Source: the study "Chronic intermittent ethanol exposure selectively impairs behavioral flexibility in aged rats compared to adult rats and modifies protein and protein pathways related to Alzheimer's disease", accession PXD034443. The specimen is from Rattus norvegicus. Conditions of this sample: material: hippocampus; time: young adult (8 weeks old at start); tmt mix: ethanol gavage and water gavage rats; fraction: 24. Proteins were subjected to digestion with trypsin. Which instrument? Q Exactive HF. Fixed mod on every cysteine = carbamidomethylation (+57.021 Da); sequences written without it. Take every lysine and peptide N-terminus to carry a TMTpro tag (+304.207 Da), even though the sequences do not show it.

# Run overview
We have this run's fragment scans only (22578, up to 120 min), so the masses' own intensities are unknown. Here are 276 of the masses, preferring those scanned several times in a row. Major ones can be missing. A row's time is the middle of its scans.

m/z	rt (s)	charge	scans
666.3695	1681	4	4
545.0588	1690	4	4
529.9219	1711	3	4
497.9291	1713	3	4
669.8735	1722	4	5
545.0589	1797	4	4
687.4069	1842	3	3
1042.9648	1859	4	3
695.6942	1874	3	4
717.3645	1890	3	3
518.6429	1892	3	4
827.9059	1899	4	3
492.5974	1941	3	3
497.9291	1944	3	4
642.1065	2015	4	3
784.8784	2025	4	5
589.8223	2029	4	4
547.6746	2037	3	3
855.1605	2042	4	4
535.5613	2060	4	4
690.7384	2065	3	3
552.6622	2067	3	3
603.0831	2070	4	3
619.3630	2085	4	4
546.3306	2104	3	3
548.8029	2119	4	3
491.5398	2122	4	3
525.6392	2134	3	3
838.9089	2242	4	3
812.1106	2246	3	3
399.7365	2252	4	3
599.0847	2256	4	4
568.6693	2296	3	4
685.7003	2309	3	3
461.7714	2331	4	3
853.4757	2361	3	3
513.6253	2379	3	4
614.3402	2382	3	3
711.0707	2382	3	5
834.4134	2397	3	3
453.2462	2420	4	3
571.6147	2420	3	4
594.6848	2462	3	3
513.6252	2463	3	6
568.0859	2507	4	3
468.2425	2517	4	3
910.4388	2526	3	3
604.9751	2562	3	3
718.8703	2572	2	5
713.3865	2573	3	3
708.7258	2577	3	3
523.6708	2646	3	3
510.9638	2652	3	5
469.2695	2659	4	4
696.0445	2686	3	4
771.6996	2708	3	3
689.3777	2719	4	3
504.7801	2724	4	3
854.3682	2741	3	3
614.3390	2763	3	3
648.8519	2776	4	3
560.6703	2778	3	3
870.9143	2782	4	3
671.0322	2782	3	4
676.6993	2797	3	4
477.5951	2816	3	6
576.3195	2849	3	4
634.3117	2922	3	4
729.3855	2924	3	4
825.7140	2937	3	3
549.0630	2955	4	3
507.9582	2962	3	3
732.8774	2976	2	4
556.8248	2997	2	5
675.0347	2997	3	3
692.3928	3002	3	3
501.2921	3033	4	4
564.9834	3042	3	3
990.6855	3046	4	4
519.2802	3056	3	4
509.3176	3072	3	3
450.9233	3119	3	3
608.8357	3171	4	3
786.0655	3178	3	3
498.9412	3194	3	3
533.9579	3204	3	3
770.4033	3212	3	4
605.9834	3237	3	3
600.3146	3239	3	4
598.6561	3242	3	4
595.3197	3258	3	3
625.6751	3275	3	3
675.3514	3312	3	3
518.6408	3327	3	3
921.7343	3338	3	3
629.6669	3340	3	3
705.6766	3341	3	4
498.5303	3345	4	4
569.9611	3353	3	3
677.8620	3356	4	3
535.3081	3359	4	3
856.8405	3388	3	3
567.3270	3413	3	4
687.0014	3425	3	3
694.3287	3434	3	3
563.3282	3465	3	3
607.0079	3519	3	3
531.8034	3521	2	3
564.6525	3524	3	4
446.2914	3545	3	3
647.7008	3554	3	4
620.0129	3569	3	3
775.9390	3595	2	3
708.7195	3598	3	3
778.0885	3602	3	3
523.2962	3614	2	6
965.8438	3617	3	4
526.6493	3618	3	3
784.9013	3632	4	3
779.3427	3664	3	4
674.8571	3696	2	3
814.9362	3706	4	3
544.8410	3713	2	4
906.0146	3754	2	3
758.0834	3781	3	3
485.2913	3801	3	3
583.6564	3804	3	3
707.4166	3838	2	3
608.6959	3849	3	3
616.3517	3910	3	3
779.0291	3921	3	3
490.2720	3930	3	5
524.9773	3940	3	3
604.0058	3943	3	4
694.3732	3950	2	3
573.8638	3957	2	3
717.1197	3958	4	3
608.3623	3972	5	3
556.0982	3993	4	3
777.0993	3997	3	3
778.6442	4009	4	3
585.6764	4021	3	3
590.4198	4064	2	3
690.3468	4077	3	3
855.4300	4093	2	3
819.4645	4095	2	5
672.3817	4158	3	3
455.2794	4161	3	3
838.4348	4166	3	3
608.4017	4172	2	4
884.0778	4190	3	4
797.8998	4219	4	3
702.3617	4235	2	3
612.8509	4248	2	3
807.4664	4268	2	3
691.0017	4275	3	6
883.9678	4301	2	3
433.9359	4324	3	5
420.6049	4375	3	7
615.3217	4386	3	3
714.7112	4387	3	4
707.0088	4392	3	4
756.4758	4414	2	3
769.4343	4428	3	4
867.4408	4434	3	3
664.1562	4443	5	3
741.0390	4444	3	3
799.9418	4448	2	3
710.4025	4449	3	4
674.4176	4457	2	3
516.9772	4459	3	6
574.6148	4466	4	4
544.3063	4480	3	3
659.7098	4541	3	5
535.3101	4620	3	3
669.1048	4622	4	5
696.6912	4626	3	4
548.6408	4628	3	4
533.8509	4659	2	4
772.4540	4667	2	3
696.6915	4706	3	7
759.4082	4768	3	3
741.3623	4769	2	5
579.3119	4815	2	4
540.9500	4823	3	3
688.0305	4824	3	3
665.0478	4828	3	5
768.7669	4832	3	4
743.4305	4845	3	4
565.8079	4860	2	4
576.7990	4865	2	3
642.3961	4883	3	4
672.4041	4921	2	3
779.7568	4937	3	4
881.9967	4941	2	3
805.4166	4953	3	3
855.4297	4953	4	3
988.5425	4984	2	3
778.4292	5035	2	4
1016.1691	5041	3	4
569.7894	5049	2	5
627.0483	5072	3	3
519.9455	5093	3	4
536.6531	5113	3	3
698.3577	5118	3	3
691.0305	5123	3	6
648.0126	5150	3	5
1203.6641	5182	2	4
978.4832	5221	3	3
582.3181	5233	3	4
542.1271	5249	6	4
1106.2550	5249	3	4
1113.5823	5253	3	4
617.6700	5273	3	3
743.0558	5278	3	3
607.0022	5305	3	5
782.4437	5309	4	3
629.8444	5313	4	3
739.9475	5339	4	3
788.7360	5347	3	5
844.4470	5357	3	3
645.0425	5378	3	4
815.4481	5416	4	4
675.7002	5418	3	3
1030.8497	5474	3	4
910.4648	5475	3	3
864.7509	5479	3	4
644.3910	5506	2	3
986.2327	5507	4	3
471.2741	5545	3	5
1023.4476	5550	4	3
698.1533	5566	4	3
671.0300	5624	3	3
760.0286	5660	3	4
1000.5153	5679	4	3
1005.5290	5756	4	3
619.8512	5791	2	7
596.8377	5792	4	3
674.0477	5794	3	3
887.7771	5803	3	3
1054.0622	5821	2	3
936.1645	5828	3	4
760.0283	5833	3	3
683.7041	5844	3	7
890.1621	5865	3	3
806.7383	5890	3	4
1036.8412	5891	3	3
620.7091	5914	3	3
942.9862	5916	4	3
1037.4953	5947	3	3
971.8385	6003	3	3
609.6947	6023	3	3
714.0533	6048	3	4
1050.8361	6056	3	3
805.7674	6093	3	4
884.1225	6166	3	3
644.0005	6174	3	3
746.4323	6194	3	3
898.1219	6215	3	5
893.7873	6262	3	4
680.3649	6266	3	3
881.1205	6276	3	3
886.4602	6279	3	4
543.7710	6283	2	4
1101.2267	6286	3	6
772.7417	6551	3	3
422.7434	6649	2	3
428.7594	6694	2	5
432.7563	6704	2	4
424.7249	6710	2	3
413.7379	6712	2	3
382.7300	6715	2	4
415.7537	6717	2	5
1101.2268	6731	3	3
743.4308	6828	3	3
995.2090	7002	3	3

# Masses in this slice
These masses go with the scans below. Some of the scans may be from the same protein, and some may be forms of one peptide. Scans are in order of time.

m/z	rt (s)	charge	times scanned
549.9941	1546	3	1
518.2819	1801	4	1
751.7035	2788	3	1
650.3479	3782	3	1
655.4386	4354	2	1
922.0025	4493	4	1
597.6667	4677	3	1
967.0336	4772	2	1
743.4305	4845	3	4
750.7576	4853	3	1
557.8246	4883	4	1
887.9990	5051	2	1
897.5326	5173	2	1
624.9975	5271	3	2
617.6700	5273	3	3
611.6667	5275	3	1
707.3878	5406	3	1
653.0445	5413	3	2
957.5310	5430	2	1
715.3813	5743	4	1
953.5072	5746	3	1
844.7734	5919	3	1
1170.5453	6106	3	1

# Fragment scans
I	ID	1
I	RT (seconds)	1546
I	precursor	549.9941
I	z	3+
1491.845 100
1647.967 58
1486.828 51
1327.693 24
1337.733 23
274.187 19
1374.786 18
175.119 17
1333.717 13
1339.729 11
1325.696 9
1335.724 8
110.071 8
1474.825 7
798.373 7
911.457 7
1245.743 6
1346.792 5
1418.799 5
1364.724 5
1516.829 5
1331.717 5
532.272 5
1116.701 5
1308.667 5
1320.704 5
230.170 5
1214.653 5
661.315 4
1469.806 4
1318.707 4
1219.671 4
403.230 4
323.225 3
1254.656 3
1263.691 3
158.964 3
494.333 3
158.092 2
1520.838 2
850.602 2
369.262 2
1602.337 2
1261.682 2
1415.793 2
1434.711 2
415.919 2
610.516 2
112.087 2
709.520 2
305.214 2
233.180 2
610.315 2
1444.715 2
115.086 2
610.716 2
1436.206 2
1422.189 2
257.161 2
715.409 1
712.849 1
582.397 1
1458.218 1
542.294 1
Leading candidate: KIHEEEVR
Est. probability: 99%
Competing matches: n/a
From: Glial fibrillary acidic protein (Gfap, P47819)
Ions assigned: 110.071 -> imm(H), 112.087 -> imm(R-NH3), 158.092 -> y_1-NH3, 175.119 -> y_1, 257.161 -> y_2-NH3, 274.187 -> y_2, 305.214 -> tag ion, 369.262 -> b_1++, 403.230 -> y_3, 494.333 -> b_3++, 532.272 -> y_4, 661.315 -> y_5, 709.520 -> a_1, 798.373 -> y_6, 850.602 -> b_2, 911.457 -> y_7, 1116.701 -> b_4, 1245.743 -> b_5, 1346.792 -> a_6, 1374.786 -> b_6, 1647.967 -> precursor

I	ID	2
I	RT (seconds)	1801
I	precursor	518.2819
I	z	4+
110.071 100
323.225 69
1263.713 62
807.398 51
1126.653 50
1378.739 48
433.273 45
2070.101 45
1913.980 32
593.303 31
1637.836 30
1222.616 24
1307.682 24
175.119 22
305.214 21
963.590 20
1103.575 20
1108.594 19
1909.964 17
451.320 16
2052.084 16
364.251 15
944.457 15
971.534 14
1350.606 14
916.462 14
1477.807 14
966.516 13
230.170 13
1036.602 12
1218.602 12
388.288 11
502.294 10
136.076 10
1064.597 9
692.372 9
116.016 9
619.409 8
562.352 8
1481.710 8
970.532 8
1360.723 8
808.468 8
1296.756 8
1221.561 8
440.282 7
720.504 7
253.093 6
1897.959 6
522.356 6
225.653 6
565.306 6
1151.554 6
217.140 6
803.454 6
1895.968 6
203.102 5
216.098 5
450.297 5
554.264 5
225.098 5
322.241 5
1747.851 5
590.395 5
Leading candidate: QCVDHYNEIKR
Est. probability: 99%
Competing matches: n/a
From: NADH dehydrogenase [ubiquinone] 1 alpha subcomplex subunit 10, mitochondrial (Ndufa10, Q561S0)
Ions assigned: 110.071 -> imm(H), 136.076 -> imm(Y), 175.119 -> y_1, 225.098 -> DH-CO internal, 253.093 -> DH internal, 305.214 -> tag ion, 433.273 -> b_1, 554.264 -> b_6++, 565.306 -> a_2, 590.395 -> y_2-NH3, 593.303 -> b_2, 692.372 -> b_3, 720.504 -> y_3, 807.398 -> b_4, 916.462 -> a_5, 944.457 -> b_5, 963.590 -> y_5, 1126.653 -> y_6, 1221.561 -> b_7, 1263.713 -> y_7, 1350.606 -> b_8, 1360.723 -> y_8-H2O, 1378.739 -> y_8, 1477.807 -> y_9, 1637.836 -> y_10, 2070.101 -> precursor

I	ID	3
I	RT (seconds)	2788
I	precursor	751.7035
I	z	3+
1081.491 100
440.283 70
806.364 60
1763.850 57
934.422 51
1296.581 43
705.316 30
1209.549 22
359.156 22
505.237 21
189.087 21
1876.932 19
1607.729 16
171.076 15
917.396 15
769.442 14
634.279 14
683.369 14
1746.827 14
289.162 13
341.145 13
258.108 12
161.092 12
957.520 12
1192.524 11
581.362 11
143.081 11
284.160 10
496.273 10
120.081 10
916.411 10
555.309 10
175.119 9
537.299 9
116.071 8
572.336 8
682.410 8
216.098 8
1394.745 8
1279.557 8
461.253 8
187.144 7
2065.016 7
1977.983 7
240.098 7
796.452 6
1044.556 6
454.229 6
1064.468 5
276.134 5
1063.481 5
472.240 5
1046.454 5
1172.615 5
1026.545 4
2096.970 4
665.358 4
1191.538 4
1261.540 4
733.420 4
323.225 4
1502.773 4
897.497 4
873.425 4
Leading candidate: STSTLYSQFQTAESENR
Est. probability: 99%
Competing matches: n/a
From: SET binding factor 1 (Sbf1, M0RAP5)
Ions assigned: 120.081 -> imm(F), 161.092 -> TS-CO internal, 171.076 -> TS-H2O internal, 175.119 -> y_1, 189.087 -> TS internal, 216.098 -> SQ internal, 276.134 -> QF internal, 289.162 -> y_2, 505.237 -> y_4, 634.279 -> y_5, 705.316 -> y_6, 806.364 -> y_7, 916.411 -> y_8-H2O, 917.396 -> y_8-NH3, 934.422 -> y_8, 957.520 -> b_6, 1026.545 -> b_7-H2O, 1044.556 -> b_7, 1063.481 -> y_9-H2O, 1064.468 -> y_9-NH3, 1081.491 -> y_9, 1172.615 -> b_8, 1191.538 -> y_10-H2O, 1192.524 -> y_10-NH3, 1209.549 -> y_10, 1279.557 -> y_11-NH3, 1296.581 -> y_11

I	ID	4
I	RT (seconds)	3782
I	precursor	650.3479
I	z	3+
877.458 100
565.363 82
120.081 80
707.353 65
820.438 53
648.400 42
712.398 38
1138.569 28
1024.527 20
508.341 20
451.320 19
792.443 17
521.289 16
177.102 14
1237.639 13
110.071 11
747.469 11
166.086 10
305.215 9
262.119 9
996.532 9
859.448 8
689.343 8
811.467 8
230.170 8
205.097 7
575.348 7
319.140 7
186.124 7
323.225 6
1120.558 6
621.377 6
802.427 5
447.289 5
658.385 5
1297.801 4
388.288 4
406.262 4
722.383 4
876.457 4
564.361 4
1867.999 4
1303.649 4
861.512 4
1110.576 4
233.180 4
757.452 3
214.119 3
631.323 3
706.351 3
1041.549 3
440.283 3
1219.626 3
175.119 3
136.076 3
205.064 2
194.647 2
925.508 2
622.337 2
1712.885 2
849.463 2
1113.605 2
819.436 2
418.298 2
Leading candidate: TDEGLGFNVM(+15.99)GGK
Est. probability: 99%
Competing matches: n/a
From: Protein lin-7 homolog A (Lin7a, Q9Z250)
Ions assigned: 120.081 -> imm(F), 177.102 -> GF-CO internal, 186.124 -> NV-CO internal, 205.064 -> M(+15.99)G internal, 205.097 -> GF internal, 214.119 -> NV internal, 262.119 -> FN internal, 305.215 -> tag ion, 319.140 -> GFN internal, 406.262 -> b_1, 451.320 -> y_1, 508.341 -> y_2, 521.289 -> b_2, 565.363 -> y_3, 622.337 -> a_3, 648.400 -> y_4-CH4SO, 689.343 -> b_4-H2O, 707.353 -> b_4, 712.398 -> y_4, 747.469 -> y_5-CH4SO, 792.443 -> a_5, 802.427 -> b_5-H2O, 811.467 -> y_5, 820.438 -> b_5, 849.463 -> a_6, 859.448 -> b_6-H2O, 861.512 -> y_6-CH4SO, 877.458 -> b_6, 925.508 -> y_6, 996.532 -> a_7, 1024.527 -> b_7, 1110.576 -> a_8, 1120.558 -> b_8-H2O, 1138.569 -> b_8, 1219.626 -> b_9-H2O, 1237.639 -> b_9

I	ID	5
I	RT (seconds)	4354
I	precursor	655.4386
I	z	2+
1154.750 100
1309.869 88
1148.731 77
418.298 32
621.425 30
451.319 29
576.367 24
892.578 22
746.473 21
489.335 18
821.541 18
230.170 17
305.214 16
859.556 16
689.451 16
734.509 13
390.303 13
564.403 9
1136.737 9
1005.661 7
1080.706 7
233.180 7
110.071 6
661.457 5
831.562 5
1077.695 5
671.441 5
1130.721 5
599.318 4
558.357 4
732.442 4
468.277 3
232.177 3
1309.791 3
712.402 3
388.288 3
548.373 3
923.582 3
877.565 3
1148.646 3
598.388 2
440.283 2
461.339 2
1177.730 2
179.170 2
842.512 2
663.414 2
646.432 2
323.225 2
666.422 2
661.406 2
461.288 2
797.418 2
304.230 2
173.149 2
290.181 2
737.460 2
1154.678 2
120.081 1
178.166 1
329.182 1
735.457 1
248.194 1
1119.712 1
Leading candidate: LASLGLK
Est. probability: 80%
Competing matches: LASLGIK 10%; LASIGIK 10%
Leucine and isoleucine cannot be told apart here.
From: Serine/threonine-protein phosphatase PGAM5, mitochondrial (Pgam5, Q562B5)
Ions assigned for the leading candidate: 305.214 -> tag ion, 329.182 -> ASLG internal, 390.303 -> a_1, 418.298 -> b_1, 451.319 -> y_1, 461.339 -> a_2, 489.335 -> b_2, 548.373 -> a_3, 558.357 -> b_3-H2O, 564.403 -> y_2, 576.367 -> b_3, 621.425 -> y_3, 646.432 -> precursor-H2O++, 661.457 -> a_4, 671.441 -> b_4-H2O, 689.451 -> b_4, 734.509 -> y_4, 746.473 -> b_5, 821.541 -> y_5, 831.562 -> a_6, 859.556 -> b_6, 892.578 -> y_6, 1309.869 -> precursor

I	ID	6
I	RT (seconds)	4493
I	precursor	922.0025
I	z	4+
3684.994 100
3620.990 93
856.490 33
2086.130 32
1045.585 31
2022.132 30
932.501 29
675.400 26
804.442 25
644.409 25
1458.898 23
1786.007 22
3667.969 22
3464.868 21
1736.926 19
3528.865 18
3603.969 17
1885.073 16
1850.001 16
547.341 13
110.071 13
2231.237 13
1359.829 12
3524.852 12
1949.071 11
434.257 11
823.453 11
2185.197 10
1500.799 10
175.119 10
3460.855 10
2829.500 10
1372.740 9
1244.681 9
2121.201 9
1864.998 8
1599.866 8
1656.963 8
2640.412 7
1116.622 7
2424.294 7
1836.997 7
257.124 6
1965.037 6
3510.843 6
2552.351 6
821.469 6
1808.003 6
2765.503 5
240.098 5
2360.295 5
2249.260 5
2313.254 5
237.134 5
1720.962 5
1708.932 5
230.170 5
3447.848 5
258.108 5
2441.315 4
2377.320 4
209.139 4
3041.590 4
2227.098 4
Leading candidate: ELQEQLAQQQVHVEM(+15.99)DVAKPDLTAALR
Est. probability: 99%
Competing matches: n/a
From: Glial fibrillary acidic protein (Gfap, P47819)
Ions assigned: 110.071 -> imm(H), 175.119 -> y_1, 209.139 -> VH-CO internal, 237.134 -> VH internal, 240.098 -> QE-H2O internal, 257.124 -> QQ internal, 258.108 -> QE internal, 434.257 -> b_1, 547.341 -> b_2, 644.409 -> y_6, 675.400 -> b_3, 804.442 -> b_4, 856.490 -> y_8, 932.501 -> b_5, 1045.585 -> b_6, 1116.622 -> b_7, 1244.681 -> b_8, 1359.829 -> y_10, 1372.740 -> b_9, 1458.898 -> y_11, 1500.799 -> b_10, 1599.866 -> b_11, 1656.963 -> y_13-CH4SO, 1708.932 -> a_12, 1720.962 -> y_13, 1736.926 -> b_12, 1786.007 -> y_14-CH4SO, 1850.001 -> y_14, 1885.073 -> y_15-CH4SO, 1949.071 -> y_15, 1965.037 -> b_14, 2022.132 -> y_16-CH4SO, 2086.130 -> y_16, 2121.201 -> y_17-CH4SO, 2185.197 -> y_17, 2227.098 -> b_16, 2249.260 -> y_18-CH4SO, 2313.254 -> y_18, 2377.320 -> y_19-CH4SO, 2424.294 -> y_19-NH3, 2441.315 -> y_19, 2552.351 -> y_20-NH3, 2640.412 -> y_21, 2765.503 -> b_19-CH4SO, 2829.500 -> b_19, 3041.590 -> b_21, 3684.994 -> precursor

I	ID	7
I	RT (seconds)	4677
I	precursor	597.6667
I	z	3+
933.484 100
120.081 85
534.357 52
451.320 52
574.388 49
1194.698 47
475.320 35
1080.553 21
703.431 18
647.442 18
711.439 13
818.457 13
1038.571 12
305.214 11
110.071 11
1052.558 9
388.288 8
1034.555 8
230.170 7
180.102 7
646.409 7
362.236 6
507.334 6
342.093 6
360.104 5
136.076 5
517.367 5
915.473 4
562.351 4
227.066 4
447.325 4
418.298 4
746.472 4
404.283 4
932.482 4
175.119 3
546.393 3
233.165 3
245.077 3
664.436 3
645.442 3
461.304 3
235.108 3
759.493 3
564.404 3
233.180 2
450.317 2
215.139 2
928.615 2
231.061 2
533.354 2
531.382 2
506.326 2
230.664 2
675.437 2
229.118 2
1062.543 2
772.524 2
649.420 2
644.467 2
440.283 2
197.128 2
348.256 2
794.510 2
Leading candidate: GLVEDDFLM(+15.99)K
Est. probability: 95%
Competing matches: n/a
From: SET binding factor 1 (Sbf1, M0RAP5)
Ions assigned: 120.081 -> imm(F), 227.066 -> ED-H2O internal, 229.118 -> VE internal, 231.061 -> DD internal, 245.077 -> ED internal, 305.214 -> tag ion, 342.093 -> EDD-H2O internal, 360.104 -> EDD internal, 362.236 -> b_1, 447.325 -> a_2, 451.320 -> y_1, 475.320 -> b_2, 534.357 -> y_2-CH4SO, 546.393 -> a_3, 574.388 -> b_3, 647.442 -> y_3-CH4SO, 675.437 -> a_4, 703.431 -> b_4, 711.439 -> y_3, 794.510 -> y_4-CH4SO, 818.457 -> b_5, 915.473 -> b_6-H2O, 933.484 -> b_6, 1052.558 -> a_7, 1062.543 -> b_7-H2O, 1080.553 -> b_7

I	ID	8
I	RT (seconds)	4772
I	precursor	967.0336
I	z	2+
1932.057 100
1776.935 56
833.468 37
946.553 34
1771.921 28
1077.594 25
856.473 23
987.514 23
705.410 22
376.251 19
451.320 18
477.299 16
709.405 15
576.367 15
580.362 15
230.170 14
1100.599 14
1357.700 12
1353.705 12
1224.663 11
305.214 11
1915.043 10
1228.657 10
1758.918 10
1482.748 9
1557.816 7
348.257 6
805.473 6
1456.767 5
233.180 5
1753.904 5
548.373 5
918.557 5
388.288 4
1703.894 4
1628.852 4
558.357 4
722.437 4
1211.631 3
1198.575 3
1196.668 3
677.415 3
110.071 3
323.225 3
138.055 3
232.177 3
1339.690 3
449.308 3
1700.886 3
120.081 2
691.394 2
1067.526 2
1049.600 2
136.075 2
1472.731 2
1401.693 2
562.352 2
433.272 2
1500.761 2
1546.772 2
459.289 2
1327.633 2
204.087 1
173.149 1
Leading candidate: ATVEQLMFEEK
Est. probability: 99%
Competing matches: n/a
From: Rab GTPase-binding effector protein 1 (Rabep1, O35550)
Ions assigned: 120.081 -> imm(F), 305.214 -> tag ion, 348.257 -> a_1, 376.251 -> b_1, 449.308 -> a_2, 451.320 -> y_1, 459.289 -> b_2-H2O, 477.299 -> b_2, 548.373 -> a_3, 558.357 -> b_3-H2O, 562.352 -> y_2-H2O, 576.367 -> b_3, 580.362 -> y_2, 677.415 -> a_4, 691.394 -> y_3-H2O, 705.410 -> b_4, 709.405 -> y_3, 805.473 -> a_5, 833.468 -> b_5, 856.473 -> y_4, 918.557 -> a_6, 946.553 -> b_6, 987.514 -> y_5, 1049.600 -> a_7, 1077.594 -> b_7, 1100.599 -> y_6, 1196.668 -> a_8, 1211.631 -> y_7-NH3, 1224.663 -> b_8, 1228.657 -> y_7, 1339.690 -> y_8-H2O, 1353.705 -> b_9, 1357.700 -> y_8, 1456.767 -> y_9, 1482.748 -> b_10, 1557.816 -> y_10

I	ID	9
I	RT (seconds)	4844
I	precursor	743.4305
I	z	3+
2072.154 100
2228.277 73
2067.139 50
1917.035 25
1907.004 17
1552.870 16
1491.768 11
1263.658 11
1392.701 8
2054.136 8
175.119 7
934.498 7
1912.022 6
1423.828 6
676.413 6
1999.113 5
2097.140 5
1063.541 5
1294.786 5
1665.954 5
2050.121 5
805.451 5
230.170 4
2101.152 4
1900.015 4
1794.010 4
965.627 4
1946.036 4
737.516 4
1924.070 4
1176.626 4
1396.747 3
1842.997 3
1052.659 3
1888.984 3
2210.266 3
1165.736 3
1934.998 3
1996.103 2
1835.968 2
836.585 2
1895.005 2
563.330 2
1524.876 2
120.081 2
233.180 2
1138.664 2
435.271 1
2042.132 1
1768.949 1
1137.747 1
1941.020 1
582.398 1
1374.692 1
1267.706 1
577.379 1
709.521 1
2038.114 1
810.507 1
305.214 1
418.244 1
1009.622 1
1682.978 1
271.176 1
Leading candidate: KVESLEEEIQFLR
Est. probability: 99%
Competing matches: n/a
From: Glial fibrillary acidic protein (Gfap, P47819)
Ions assigned: 120.081 -> imm(F), 175.119 -> y_1, 271.176 -> y_2-NH3, 305.214 -> tag ion, 418.244 -> y_3-NH3, 435.271 -> y_3, 563.330 -> y_4, 676.413 -> y_5, 709.521 -> a_1, 737.516 -> b_1, 805.451 -> y_6, 836.585 -> b_2, 934.498 -> y_7, 965.627 -> b_3, 1052.659 -> b_4, 1063.541 -> y_8, 1137.747 -> a_5, 1165.736 -> b_5, 1176.626 -> y_9, 1263.658 -> y_10, 1294.786 -> b_6, 1374.692 -> y_11-H2O, 1392.701 -> y_11, 1423.828 -> b_7, 1491.768 -> y_12, 1524.876 -> a_8, 1552.870 -> b_8, 1665.954 -> b_9, 1794.010 -> b_10, 1924.070 -> b_11-NH3, 2228.277 -> precursor

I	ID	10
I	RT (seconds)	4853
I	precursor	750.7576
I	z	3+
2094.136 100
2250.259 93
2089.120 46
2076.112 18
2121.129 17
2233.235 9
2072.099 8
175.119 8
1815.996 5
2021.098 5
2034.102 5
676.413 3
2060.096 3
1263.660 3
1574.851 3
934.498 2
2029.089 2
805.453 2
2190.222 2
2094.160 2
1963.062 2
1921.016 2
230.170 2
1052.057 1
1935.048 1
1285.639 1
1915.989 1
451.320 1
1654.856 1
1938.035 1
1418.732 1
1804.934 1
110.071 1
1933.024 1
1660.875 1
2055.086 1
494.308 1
Leading candidate: KVESLEEEIQFLR with a sodium ion in place of a proton (+21.982 Da) (unlocalised)
Est. probability: 40%
Competing matches: n/a
From: Glial fibrillary acidic protein (Gfap, P47819), if the peptide is right
Ions assigned: 175.119 -> y_1, 494.308 -> b_3++, 676.413 -> y_5, 805.453 -> y_6, 934.498 -> y_7, 1263.660 -> y_10, 1574.851 -> b_8, 1815.996 -> b_10, 1963.062 -> b_11, 2250.259 -> precursor

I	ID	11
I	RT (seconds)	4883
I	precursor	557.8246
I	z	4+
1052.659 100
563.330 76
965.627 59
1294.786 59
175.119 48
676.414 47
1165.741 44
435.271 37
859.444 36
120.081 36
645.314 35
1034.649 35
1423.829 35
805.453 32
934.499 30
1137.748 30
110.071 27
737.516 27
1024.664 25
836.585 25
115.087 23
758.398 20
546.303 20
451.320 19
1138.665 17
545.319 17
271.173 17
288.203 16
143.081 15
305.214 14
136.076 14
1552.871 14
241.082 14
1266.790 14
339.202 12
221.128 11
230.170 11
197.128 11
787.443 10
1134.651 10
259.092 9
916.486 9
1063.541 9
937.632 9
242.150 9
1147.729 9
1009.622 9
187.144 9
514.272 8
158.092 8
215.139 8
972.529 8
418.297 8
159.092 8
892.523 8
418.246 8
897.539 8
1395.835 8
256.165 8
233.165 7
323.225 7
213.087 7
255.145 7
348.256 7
Same neutral mass as scan 9, at another charge. Recurring here: scan 9's b_8, y_1, y_3, y_4, y_5, y_6, y_7 and y_8.
Leading candidate: KVESLEEEIQFLR
Est. probability: 99%
Competing matches: n/a
From: Glial fibrillary acidic protein (Gfap, P47819)
Ions assigned: 120.081 -> imm(F), 158.092 -> y_1-NH3, 175.119 -> y_1, 241.082 -> EE-H2O internal, 242.150 -> IQ internal, 259.092 -> EE internal, 271.173 -> y_2-NH3, 288.203 -> y_2, 305.214 -> tag ion, 418.246 -> y_3-NH3, 435.271 -> y_3, 545.319 -> y_4-H2O, 546.303 -> y_4-NH3, 563.330 -> y_4, 676.414 -> y_5, 737.516 -> b_1, 787.443 -> y_6-H2O, 805.453 -> y_6, 836.585 -> b_2, 916.486 -> y_7-H2O, 934.499 -> y_7, 937.632 -> a_3, 965.627 -> b_3, 1024.664 -> a_4, 1034.649 -> b_4-H2O, 1052.659 -> b_4, 1063.541 -> y_8, 1137.748 -> a_5, 1147.729 -> b_5-H2O, 1165.741 -> b_5, 1266.790 -> a_6, 1294.786 -> b_6, 1395.835 -> a_7, 1423.829 -> b_7, 1552.871 -> b_8

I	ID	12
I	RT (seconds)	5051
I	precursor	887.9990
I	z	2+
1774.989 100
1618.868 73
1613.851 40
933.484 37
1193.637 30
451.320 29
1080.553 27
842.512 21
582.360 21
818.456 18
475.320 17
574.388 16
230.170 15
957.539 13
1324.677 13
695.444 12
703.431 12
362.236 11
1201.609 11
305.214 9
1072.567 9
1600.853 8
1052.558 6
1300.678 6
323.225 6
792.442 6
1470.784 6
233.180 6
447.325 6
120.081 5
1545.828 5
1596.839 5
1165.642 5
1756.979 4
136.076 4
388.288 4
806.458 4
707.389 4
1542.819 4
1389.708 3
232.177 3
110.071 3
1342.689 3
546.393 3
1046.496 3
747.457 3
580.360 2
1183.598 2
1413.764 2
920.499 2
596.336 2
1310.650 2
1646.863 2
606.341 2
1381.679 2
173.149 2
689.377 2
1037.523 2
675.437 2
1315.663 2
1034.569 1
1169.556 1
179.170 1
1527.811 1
Against scan 7, this peptide measures about 15.99 Da lighter. The peaks in common include scan 7's b_1, b_2, b_3, b_4, b_5, b_6, b_7 and y_1. Shifted by that mass: that scan's y_3 to 695.444.
Leading candidate: GLVEDDFLMK
Est. probability: 99%
Competing matches: n/a
From: SET binding factor 1 (Sbf1, M0RAP5)
Ions assigned: 120.081 -> imm(F), 305.214 -> tag ion, 362.236 -> b_1, 447.325 -> a_2, 451.320 -> y_1, 475.320 -> b_2, 546.393 -> a_3, 574.388 -> b_3, 582.360 -> y_2, 675.437 -> a_4, 695.444 -> y_3, 703.431 -> b_4, 707.389 -> y_9++, 818.456 -> b_5, 842.512 -> y_4, 933.484 -> b_6, 957.539 -> y_5, 1052.558 -> a_7, 1072.567 -> y_6, 1080.553 -> b_7, 1165.642 -> a_8, 1183.598 -> y_7-H2O, 1193.637 -> b_8, 1201.609 -> y_7, 1300.678 -> y_8, 1324.677 -> b_9, 1413.764 -> y_9, 1774.989 -> precursor

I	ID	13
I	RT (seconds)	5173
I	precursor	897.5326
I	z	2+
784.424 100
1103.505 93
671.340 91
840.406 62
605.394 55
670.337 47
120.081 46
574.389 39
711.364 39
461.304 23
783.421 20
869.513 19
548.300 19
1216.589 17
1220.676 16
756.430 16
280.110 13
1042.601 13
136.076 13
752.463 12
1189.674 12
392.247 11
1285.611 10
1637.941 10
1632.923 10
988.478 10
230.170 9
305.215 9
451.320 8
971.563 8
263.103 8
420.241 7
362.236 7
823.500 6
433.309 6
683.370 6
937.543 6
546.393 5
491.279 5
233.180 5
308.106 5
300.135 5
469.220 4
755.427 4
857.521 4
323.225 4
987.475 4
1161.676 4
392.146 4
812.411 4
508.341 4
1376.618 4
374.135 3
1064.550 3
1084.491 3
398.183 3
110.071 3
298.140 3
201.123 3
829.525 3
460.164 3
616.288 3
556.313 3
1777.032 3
Leading candidate: GVLPWNAFPGK
Est. probability: 99%
Competing matches: n/a
From: Myelin proteolipid protein (Plp1, P60203)
Ions assigned: 120.081 -> imm(F), 305.215 -> tag ion, 362.236 -> b_1, 398.183 -> PWN internal, 433.309 -> a_2, 451.320 -> y_1, 461.304 -> b_2, 469.220 -> PWNA internal, 508.341 -> y_2, 546.393 -> a_3, 574.389 -> b_3, 605.394 -> y_3, 616.288 -> PWNAF internal, 752.463 -> y_4, 823.500 -> y_5, 829.525 -> a_5, 857.521 -> b_5, 937.543 -> y_6, 971.563 -> b_6, 1042.601 -> b_7, 1161.676 -> a_8, 1189.674 -> b_8, 1220.676 -> y_8

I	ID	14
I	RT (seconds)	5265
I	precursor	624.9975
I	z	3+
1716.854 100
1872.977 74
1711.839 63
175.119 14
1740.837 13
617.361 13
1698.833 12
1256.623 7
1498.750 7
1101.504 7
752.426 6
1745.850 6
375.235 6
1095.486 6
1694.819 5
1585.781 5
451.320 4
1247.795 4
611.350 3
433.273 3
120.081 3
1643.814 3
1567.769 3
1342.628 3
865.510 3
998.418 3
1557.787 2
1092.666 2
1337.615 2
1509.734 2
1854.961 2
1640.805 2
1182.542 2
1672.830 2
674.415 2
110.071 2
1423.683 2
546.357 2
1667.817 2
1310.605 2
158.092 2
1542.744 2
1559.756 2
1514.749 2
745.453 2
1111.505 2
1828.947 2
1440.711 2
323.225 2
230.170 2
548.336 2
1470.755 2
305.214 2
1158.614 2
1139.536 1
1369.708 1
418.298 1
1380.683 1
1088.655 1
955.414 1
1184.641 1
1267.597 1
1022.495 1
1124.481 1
Leading candidate: QLQALTCDLESLR, carrying a sodium ion in place of a proton (+21.982 Da) at an undetermined site
Est. probability: 90%
Competing matches: n/a
From: Glial fibrillary acidic protein (Gfap, P47819)
Ions assigned: 158.092 -> y_1-NH3, 175.119 -> y_1, 305.214 -> tag ion, 375.235 -> y_3, 433.273 -> b_1, 546.357 -> b_2, 617.361 -> y_5, 674.415 -> b_3, 745.453 -> b_4, 998.418 -> y_8-NH3, 1111.505 -> y_9-NH3, 1182.542 -> y_10-NH3, 1256.623 -> b_8, 1310.605 -> y_11-NH3, 1369.708 -> b_9, 1423.683 -> y_12-NH3, 1440.711 -> y_12, 1470.755 -> a_10, 1498.750 -> b_10, 1557.787 -> a_11, 1567.769 -> b_11-H2O, 1585.781 -> b_11, 1872.977 -> precursor

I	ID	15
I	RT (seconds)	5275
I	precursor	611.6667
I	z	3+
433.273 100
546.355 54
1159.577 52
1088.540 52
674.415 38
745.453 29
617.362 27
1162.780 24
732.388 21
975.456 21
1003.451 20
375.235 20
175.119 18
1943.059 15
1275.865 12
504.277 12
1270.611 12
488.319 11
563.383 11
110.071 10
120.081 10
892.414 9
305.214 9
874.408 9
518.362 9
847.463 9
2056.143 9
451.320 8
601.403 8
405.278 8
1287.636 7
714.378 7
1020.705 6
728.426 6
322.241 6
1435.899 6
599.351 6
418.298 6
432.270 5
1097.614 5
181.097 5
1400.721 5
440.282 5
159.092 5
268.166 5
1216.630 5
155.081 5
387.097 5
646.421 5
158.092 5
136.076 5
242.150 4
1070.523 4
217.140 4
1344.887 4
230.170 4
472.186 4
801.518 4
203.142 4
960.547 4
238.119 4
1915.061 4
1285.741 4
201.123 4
Compared with scan 14, this peptide measures about 39.99 Da lighter. Recurring here: scan 14's b_1, b_2, b_3, b_4, y_1, y_3 and y_5. Shifted by that mass: scan 14's b_8 to 1216.630, y_12 to 1400.721.
Leading candidate: QLQALT(-18.01)CDLESLR
Est. probability: 90%
Competing matches: n/a
From: Glial fibrillary acidic protein (Gfap, P47819)
Ions assigned: 158.092 -> y_1-NH3, 175.119 -> y_1, 201.123 -> SL internal, 242.150 -> LQ internal, 268.166 -> ALT(-18.01) internal, 305.214 -> tag ion, 375.235 -> y_3, 405.278 -> a_1, 433.273 -> b_1, 472.186 -> LT(-18.01)CD internal, 504.277 -> y_4, 518.362 -> a_2, 546.355 -> b_2, 599.351 -> y_5-H2O, 617.362 -> y_5, 646.421 -> a_3, 674.415 -> b_3, 714.378 -> y_6-H2O, 728.426 -> b_4-NH3, 732.388 -> y_6, 745.453 -> b_4, 874.408 -> y_7-H2O, 892.414 -> y_7, 975.456 -> y_8, 1070.523 -> y_9-H2O, 1088.540 -> y_9, 1159.577 -> y_10, 1216.630 -> b_8, 1270.611 -> y_11-NH3, 1287.636 -> y_11, 1400.721 -> y_12

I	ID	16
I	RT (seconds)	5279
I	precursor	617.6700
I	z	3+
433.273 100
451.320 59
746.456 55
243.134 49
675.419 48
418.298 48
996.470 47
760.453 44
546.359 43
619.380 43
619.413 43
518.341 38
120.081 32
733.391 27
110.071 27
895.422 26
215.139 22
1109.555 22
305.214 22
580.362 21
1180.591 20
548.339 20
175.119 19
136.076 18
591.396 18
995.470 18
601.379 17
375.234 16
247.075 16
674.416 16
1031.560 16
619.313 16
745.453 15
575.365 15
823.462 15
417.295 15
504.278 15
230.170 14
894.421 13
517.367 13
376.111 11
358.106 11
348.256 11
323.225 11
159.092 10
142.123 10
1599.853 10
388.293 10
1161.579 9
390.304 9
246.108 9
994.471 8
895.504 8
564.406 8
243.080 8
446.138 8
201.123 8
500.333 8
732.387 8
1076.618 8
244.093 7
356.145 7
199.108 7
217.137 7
Relative to scan 15, the neutral mass is about 18.01 Da heavier. Recurring here: that scan's b_1, b_2, b_3, b_4, y_1, y_3, y_4 and y_6.
Leading candidate: QLQALTCDLESLR
Est. probability: 99%
Competing matches: n/a
From: Glial fibrillary acidic protein (Gfap, P47819)
Ions assigned: 175.119 -> y_1, 305.214 -> tag ion, 375.234 -> y_3, 433.273 -> b_1, 504.278 -> y_4, 546.359 -> b_2, 674.416 -> b_3, 732.387 -> y_6, 745.453 -> b_4

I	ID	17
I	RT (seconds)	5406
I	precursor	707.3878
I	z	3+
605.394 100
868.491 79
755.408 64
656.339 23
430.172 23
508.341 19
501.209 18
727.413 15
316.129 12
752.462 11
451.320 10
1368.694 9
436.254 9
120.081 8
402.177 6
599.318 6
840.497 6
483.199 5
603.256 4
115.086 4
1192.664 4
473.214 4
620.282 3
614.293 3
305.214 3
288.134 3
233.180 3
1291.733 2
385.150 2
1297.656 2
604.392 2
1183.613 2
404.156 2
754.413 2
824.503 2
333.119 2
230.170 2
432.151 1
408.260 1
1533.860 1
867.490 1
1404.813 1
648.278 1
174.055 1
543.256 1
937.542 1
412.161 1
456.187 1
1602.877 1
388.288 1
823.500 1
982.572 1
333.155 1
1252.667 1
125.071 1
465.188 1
Compared with scan 13, this peptide measures about 326.09 Da heavier. Shared peaks include scan 13's y_1, y_2, y_3, y_4, y_5 and y_6. Shifted by that mass: scan 13's b_5 to 1183.613 (b_7 here), b_6 to 1297.656 (b_8 here), b_7 to 1368.694 (b_9 here).
Leading candidate: MYGVLPW(+31.99)NAFPGK
Est. probability: 90%
Competing matches: n/a
From: Myelin proteolipid protein (Plp1, P60203)
Ions assigned: 120.081 -> imm(F), 288.134 -> PW(+31.99)-CO internal, 305.214 -> tag ion, 316.129 -> PW(+31.99) internal, 333.119 -> W(+31.99)N internal, 333.155 -> NAF internal, 404.156 -> W(+31.99)NA internal, 408.260 -> a_1, 430.172 -> PW(+31.99)N internal, 436.254 -> b_1, 451.320 -> y_1, 501.209 -> PW(+31.99)NA internal, 508.341 -> y_2, 543.256 -> LPW(+31.99)N internal, 599.318 -> b_2, 605.394 -> y_3, 648.278 -> PW(+31.99)NAF internal, 656.339 -> b_3, 727.413 -> a_4, 752.462 -> y_4, 755.408 -> b_4, 823.500 -> y_5, 840.497 -> a_5, 868.491 -> b_5, 937.542 -> y_6, 1183.613 -> b_7, 1252.667 -> y_8, 1297.656 -> b_8, 1368.694 -> b_9

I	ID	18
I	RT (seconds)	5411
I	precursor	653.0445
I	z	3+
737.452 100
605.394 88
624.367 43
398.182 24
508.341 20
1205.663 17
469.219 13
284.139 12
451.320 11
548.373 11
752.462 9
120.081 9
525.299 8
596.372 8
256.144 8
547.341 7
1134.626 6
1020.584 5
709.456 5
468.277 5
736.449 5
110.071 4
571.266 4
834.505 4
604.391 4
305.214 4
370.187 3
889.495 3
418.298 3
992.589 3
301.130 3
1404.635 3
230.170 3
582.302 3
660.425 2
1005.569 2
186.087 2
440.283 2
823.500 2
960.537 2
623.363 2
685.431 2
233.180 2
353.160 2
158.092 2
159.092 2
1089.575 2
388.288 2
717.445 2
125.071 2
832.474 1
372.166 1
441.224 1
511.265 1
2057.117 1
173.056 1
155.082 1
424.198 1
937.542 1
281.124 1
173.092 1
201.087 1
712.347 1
Relative to scan 13, the neutral mass is about 163.06 Da heavier. Shared peaks include scan 13's y_1, y_2, y_3, y_4, y_5 and y_6. Moved by the same mass: that scan's b_1 to 525.299 (b_2 here), b_2 to 624.367 (b_3 here), b_3 to 737.452 (b_4 here), b_5 to 1020.584 (b_6 here), b_6 to 1134.626 (b_7 here).
Leading candidate: YGVLPWNAFPGK
Est. probability: 99%
Competing matches: n/a
From: Myelin proteolipid protein (Plp1, P60203)
Ions assigned: 120.081 -> imm(F), 155.082 -> PG internal, 158.092 -> NA-CO internal, 159.092 -> imm(W), 186.087 -> NA internal, 256.144 -> PW-CO internal, 284.139 -> PW internal, 301.130 -> WN internal, 305.214 -> tag ion, 372.166 -> WNA internal, 398.182 -> PWN internal, 440.283 -> a_1, 451.320 -> y_1, 468.277 -> b_1, 469.219 -> PWNA internal, 508.341 -> y_2, 511.265 -> LPWN internal, 525.299 -> b_2, 596.372 -> a_3, 605.394 -> y_3, 624.367 -> b_3, 709.456 -> a_4, 737.452 -> b_4, 752.462 -> y_4, 823.500 -> y_5, 834.505 -> b_5, 937.542 -> y_6, 992.589 -> a_6, 1020.584 -> b_6, 1134.626 -> b_7, 1205.663 -> b_8

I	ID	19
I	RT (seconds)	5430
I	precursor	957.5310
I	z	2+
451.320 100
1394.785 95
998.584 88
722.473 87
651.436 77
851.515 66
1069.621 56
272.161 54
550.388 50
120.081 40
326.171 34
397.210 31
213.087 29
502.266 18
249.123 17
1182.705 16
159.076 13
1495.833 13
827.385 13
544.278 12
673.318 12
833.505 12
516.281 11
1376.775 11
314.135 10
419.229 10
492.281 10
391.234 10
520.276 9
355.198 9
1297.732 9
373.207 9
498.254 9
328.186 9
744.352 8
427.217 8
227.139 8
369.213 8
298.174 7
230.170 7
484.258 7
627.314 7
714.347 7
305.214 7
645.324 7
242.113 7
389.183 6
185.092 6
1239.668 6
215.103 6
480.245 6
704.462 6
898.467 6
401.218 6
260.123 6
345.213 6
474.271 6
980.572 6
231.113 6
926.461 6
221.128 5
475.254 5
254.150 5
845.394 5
Leading candidate: none found

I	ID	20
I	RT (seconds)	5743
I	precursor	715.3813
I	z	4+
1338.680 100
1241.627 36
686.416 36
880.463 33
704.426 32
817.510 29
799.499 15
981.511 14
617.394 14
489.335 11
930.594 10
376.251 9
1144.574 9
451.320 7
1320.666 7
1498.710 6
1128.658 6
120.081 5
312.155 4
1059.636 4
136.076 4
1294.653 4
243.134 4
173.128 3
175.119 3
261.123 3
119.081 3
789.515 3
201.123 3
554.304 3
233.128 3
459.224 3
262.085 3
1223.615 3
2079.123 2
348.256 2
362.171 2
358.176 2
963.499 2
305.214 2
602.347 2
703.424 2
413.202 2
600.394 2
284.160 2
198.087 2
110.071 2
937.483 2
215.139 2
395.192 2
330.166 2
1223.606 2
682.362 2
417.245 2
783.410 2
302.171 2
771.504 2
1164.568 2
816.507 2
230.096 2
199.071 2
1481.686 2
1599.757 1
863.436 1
Leading candidate: ALQSLLESLTCPPYTPTQHLER
Est. probability: 99%
Competing matches: n/a
From: CYFIP related Rac1 interactor A (Cyria, A6HAQ2)
Ions assigned: 110.071 -> imm(H), 136.076 -> imm(Y), 173.128 -> SL-CO internal, 175.119 -> y_1, 201.123 -> SL internal, 215.139 -> LT internal, 233.128 -> PY-CO internal, 243.134 -> LE internal, 261.123 -> PY internal, 262.085 -> TC internal, 284.160 -> SLT-H2O internal, 302.171 -> SLT internal, 305.214 -> tag ion, 312.155 -> LES-H2O internal, 330.166 -> LES internal, 348.256 -> a_1, 358.176 -> PPY internal, 362.171 -> PYT internal, 376.251 -> b_1, 417.245 -> y_3, 459.224 -> PPYT internal, 489.335 -> b_2, 554.304 -> y_4, 617.394 -> b_3, 682.362 -> y_5, 686.416 -> b_4-H2O, 704.426 -> b_4, 783.410 -> y_6, 789.515 -> a_5, 799.499 -> b_5-H2O, 817.510 -> b_5, 863.436 -> y_7-NH3, 880.463 -> y_7, 930.594 -> b_6, 963.499 -> y_8-H2O, 981.511 -> y_8, 1059.636 -> b_7, 1128.658 -> b_8-H2O, 1144.574 -> y_9, 1223.615 -> y_10-H2O, 1241.627 -> y_10, 1320.666 -> y_11-H2O, 1338.680 -> y_11, 1481.686 -> y_12-NH3, 1498.710 -> y_12, 1599.757 -> y_13

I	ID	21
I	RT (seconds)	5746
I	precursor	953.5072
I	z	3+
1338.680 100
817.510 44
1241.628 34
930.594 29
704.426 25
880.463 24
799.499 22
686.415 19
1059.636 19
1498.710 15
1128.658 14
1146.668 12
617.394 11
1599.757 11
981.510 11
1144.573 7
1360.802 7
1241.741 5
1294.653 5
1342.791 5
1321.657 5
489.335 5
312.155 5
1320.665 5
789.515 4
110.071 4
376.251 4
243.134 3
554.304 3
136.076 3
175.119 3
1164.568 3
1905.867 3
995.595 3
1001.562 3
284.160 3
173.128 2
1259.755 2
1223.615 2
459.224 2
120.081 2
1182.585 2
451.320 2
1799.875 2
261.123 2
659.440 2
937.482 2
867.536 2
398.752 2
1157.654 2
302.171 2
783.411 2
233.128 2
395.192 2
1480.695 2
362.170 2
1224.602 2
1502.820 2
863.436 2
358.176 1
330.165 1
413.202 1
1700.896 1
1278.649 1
The same neutral mass as scan 20, in a different charge state and at about the same time. Recurring here: that scan's y_6, y_7, y_8, y_9, y_10, y_11, y_12 and y_13.
Leading candidate: ALQSLLESLTCPPYTPTQHLER
Est. probability: 99%
Competing matches: n/a
From: CYFIP related Rac1 interactor A (Cyria, A6HAQ2)
Ions assigned: 110.071 -> imm(H), 136.076 -> imm(Y), 175.119 -> y_1, 233.128 -> PY-CO internal, 243.134 -> LE internal, 261.123 -> PY internal, 284.160 -> SLT-H2O internal, 302.171 -> SLT internal, 312.155 -> LES-H2O internal, 330.165 -> LES internal, 358.176 -> PPY internal, 362.170 -> PYT internal, 376.251 -> b_1, 459.224 -> PPYT internal, 489.335 -> b_2, 554.304 -> y_4, 617.394 -> b_3, 686.415 -> b_4-H2O, 704.426 -> b_4, 783.411 -> y_6, 789.515 -> a_5, 799.499 -> b_5-H2O, 817.510 -> b_5, 863.436 -> y_7-NH3, 880.463 -> y_7, 930.594 -> b_6, 981.510 -> y_8, 1059.636 -> b_7, 1128.658 -> b_8-H2O, 1144.573 -> y_9, 1146.668 -> b_8, 1223.615 -> y_10-H2O, 1224.602 -> y_10-NH3, 1241.628 -> y_10, 1241.741 -> b_9-H2O, 1259.755 -> b_9, 1320.665 -> y_11-H2O, 1321.657 -> y_11-NH3, 1338.680 -> y_11, 1342.791 -> b_10-H2O, 1360.802 -> b_10, 1480.695 -> y_12-H2O, 1498.710 -> y_12, 1502.820 -> b_11-H2O, 1599.757 -> y_13, 1799.875 -> y_15

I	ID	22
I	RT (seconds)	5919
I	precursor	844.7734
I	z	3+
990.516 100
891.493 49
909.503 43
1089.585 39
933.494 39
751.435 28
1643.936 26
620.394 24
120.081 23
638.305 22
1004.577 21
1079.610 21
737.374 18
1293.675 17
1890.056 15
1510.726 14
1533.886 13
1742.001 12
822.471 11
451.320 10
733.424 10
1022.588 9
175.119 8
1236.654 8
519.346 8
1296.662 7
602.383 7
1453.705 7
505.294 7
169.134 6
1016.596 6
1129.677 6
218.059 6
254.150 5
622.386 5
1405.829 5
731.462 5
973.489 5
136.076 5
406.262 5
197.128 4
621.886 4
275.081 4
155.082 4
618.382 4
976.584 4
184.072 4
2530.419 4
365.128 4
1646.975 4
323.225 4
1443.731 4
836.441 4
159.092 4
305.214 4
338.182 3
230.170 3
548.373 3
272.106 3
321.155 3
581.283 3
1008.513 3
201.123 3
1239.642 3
Leading candidate: TLTMASLGCGFVGPVVGGWYR
Est. probability: 99%
Competing matches: n/a
From: Mitochondrial inner membrane protein Mpv17 (Mpv17, Q5BK62)
Ions assigned: 120.081 -> imm(F), 136.076 -> imm(Y), 155.082 -> GP internal, 159.092 -> imm(W), 169.134 -> PV-CO internal, 175.119 -> y_1, 197.128 -> PV internal, 201.123 -> SL internal, 218.059 -> GC internal, 254.150 -> VGP internal, 275.081 -> GCG internal, 305.214 -> tag ion, 321.155 -> y_2-NH3, 338.182 -> y_2, 365.128 -> CGF internal, 406.262 -> b_1, 519.346 -> b_2, 581.283 -> y_4, 602.383 -> b_3-H2O, 620.394 -> b_3, 638.305 -> y_5, 733.424 -> b_4-H2O, 737.374 -> y_6, 751.435 -> b_4, 822.471 -> b_5, 836.441 -> y_7, 891.493 -> b_6-H2O, 909.503 -> b_6, 933.494 -> y_8, 973.489 -> y_9-NH3, 990.516 -> y_9, 1004.577 -> b_7-H2O, 1022.588 -> b_7, 1079.610 -> b_8, 1089.585 -> y_10, 1236.654 -> y_11, 1239.642 -> b_9, 1293.675 -> y_12, 1296.662 -> b_10, 1443.731 -> b_11, 1453.705 -> y_13, 1510.726 -> y_14

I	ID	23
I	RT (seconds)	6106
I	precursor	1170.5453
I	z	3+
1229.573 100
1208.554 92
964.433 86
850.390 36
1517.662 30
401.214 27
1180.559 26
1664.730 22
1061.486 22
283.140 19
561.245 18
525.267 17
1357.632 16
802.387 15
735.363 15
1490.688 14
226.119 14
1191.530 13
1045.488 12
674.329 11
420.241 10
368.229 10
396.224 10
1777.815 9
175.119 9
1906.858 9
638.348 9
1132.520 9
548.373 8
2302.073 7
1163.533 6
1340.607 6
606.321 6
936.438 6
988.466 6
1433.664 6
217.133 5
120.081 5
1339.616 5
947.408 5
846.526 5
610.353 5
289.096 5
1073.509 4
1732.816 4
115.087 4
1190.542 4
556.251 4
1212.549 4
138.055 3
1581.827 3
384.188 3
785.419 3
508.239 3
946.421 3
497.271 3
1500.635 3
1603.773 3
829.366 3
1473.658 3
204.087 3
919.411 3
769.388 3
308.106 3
Leading candidate: DWEDNPFPQGIELFCQPSGWQLCPER
Est. probability: 99%
Competing matches: n/a
From: SET binding factor 1 (Sbf1, M0RAP5)
Ions assigned: 120.081 -> imm(F), 175.119 -> y_1, 226.119 -> PQ internal, 283.140 -> PQG internal, 289.096 -> CQ internal, 308.106 -> FC internal, 384.188 -> y_3-NH3, 396.224 -> PQGI internal, 401.214 -> y_3, 420.241 -> b_1, 525.267 -> PQGIE internal, 556.251 -> PSGWQ internal, 561.245 -> y_4, 606.321 -> b_2, 638.348 -> PQGIEL internal, 674.329 -> y_5, 735.363 -> b_3, 802.387 -> y_6, 850.390 -> b_4, 936.438 -> a_5, 946.421 -> b_5-H2O, 947.408 -> b_5-NH3, 964.433 -> b_5, 988.466 -> y_7, 1045.488 -> y_8, 1061.486 -> b_6, 1132.520 -> y_9, 1180.559 -> a_7, 1190.542 -> b_7-H2O, 1191.530 -> b_7-NH3, 1208.554 -> b_7, 1212.549 -> y_10-NH3, 1229.573 -> y_10, 1339.616 -> y_11-H2O, 1340.607 -> y_11-NH3, 1357.632 -> y_11, 1433.664 -> b_9, 1473.658 -> b_10-NH3, 1490.688 -> b_10, 1500.635 -> y_12-NH3, 1517.662 -> y_12, 1603.773 -> b_11, 1664.730 -> y_13, 1732.816 -> b_12, 1777.815 -> y_14, 1906.858 -> y_15, 2302.073 -> y_19

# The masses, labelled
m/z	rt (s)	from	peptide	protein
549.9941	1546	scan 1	KIHEEEVR	Gfap
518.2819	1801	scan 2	QCVDHYNEIKR	Ndufa10
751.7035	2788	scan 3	STSTLYSQFQTAESENR	Sbf1
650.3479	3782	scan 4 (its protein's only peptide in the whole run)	TDEGLGFNVM(+15.99)GGK	Lin7a (rests on one peptide)
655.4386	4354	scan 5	LASLGLK (I or L uncertain)	Pgam5
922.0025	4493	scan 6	ELQEQLAQQQVHVEM(+15.99)DVAKPDLTAALR	Gfap
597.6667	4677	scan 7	GLVEDDFLM(+15.99)K	Sbf1
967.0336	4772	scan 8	ATVEQLMFEEK	Rabep1
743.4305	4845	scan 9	KVESLEEEIQFLR	Gfap
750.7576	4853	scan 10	KVESLEEEIQFLR with a sodium ion in place of a proton (+21.982 Da) (unlocalised) (only a guess)	Gfap, if the peptide is right
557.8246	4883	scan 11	KVESLEEEIQFLR	Gfap
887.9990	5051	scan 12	GLVEDDFLMK	Sbf1
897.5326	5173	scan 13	GVLPWNAFPGK	Plp1
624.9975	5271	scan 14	QLQALTCDLESLR plus a sodium ion in place of a proton (+21.982 Da), site not determined	Gfap
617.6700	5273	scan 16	QLQALTCDLESLR	Gfap
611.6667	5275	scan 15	QLQALT(-18.01)CDLESLR	Gfap
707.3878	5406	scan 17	MYGVLPW(+31.99)NAFPGK	Plp1
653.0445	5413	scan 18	YGVLPWNAFPGK	Plp1
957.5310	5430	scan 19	unlabelled	-
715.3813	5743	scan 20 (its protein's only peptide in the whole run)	ALQSLLESLTCPPYTPTQHLER	Cyria (rests on one peptide)
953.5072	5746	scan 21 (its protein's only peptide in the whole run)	ALQSLLESLTCPPYTPTQHLER	Cyria (rests on one peptide)
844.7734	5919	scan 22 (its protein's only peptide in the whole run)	TLTMASLGCGFVGPVVGGWYR	Mpv17 (rests on one peptide)
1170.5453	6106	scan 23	DWEDNPFPQGIELFCQPSGWQLCPER	Sbf1

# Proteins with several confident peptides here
- Scans 1, 6, 9, 11, 14, 15 and 16: 4 peptides of Glial fibrillary acidic protein (Gfap, P47819). These scans cover residues 187-234 and 286-298 of its 430 residues. Scan 10 may belong here too.
- Scans 3, 7, 12 and 23: 3 peptides of SET binding factor 1 (Sbf1, M0RAP5). These scans cover residues 35-60, 409-418 and 1772-1788 of its 1893 residues.
- Scans 13, 17 and 18: 3 peptides of Myelin proteolipid protein (Plp1, P60203). These scans cover residues 206-218 of its 277 residues.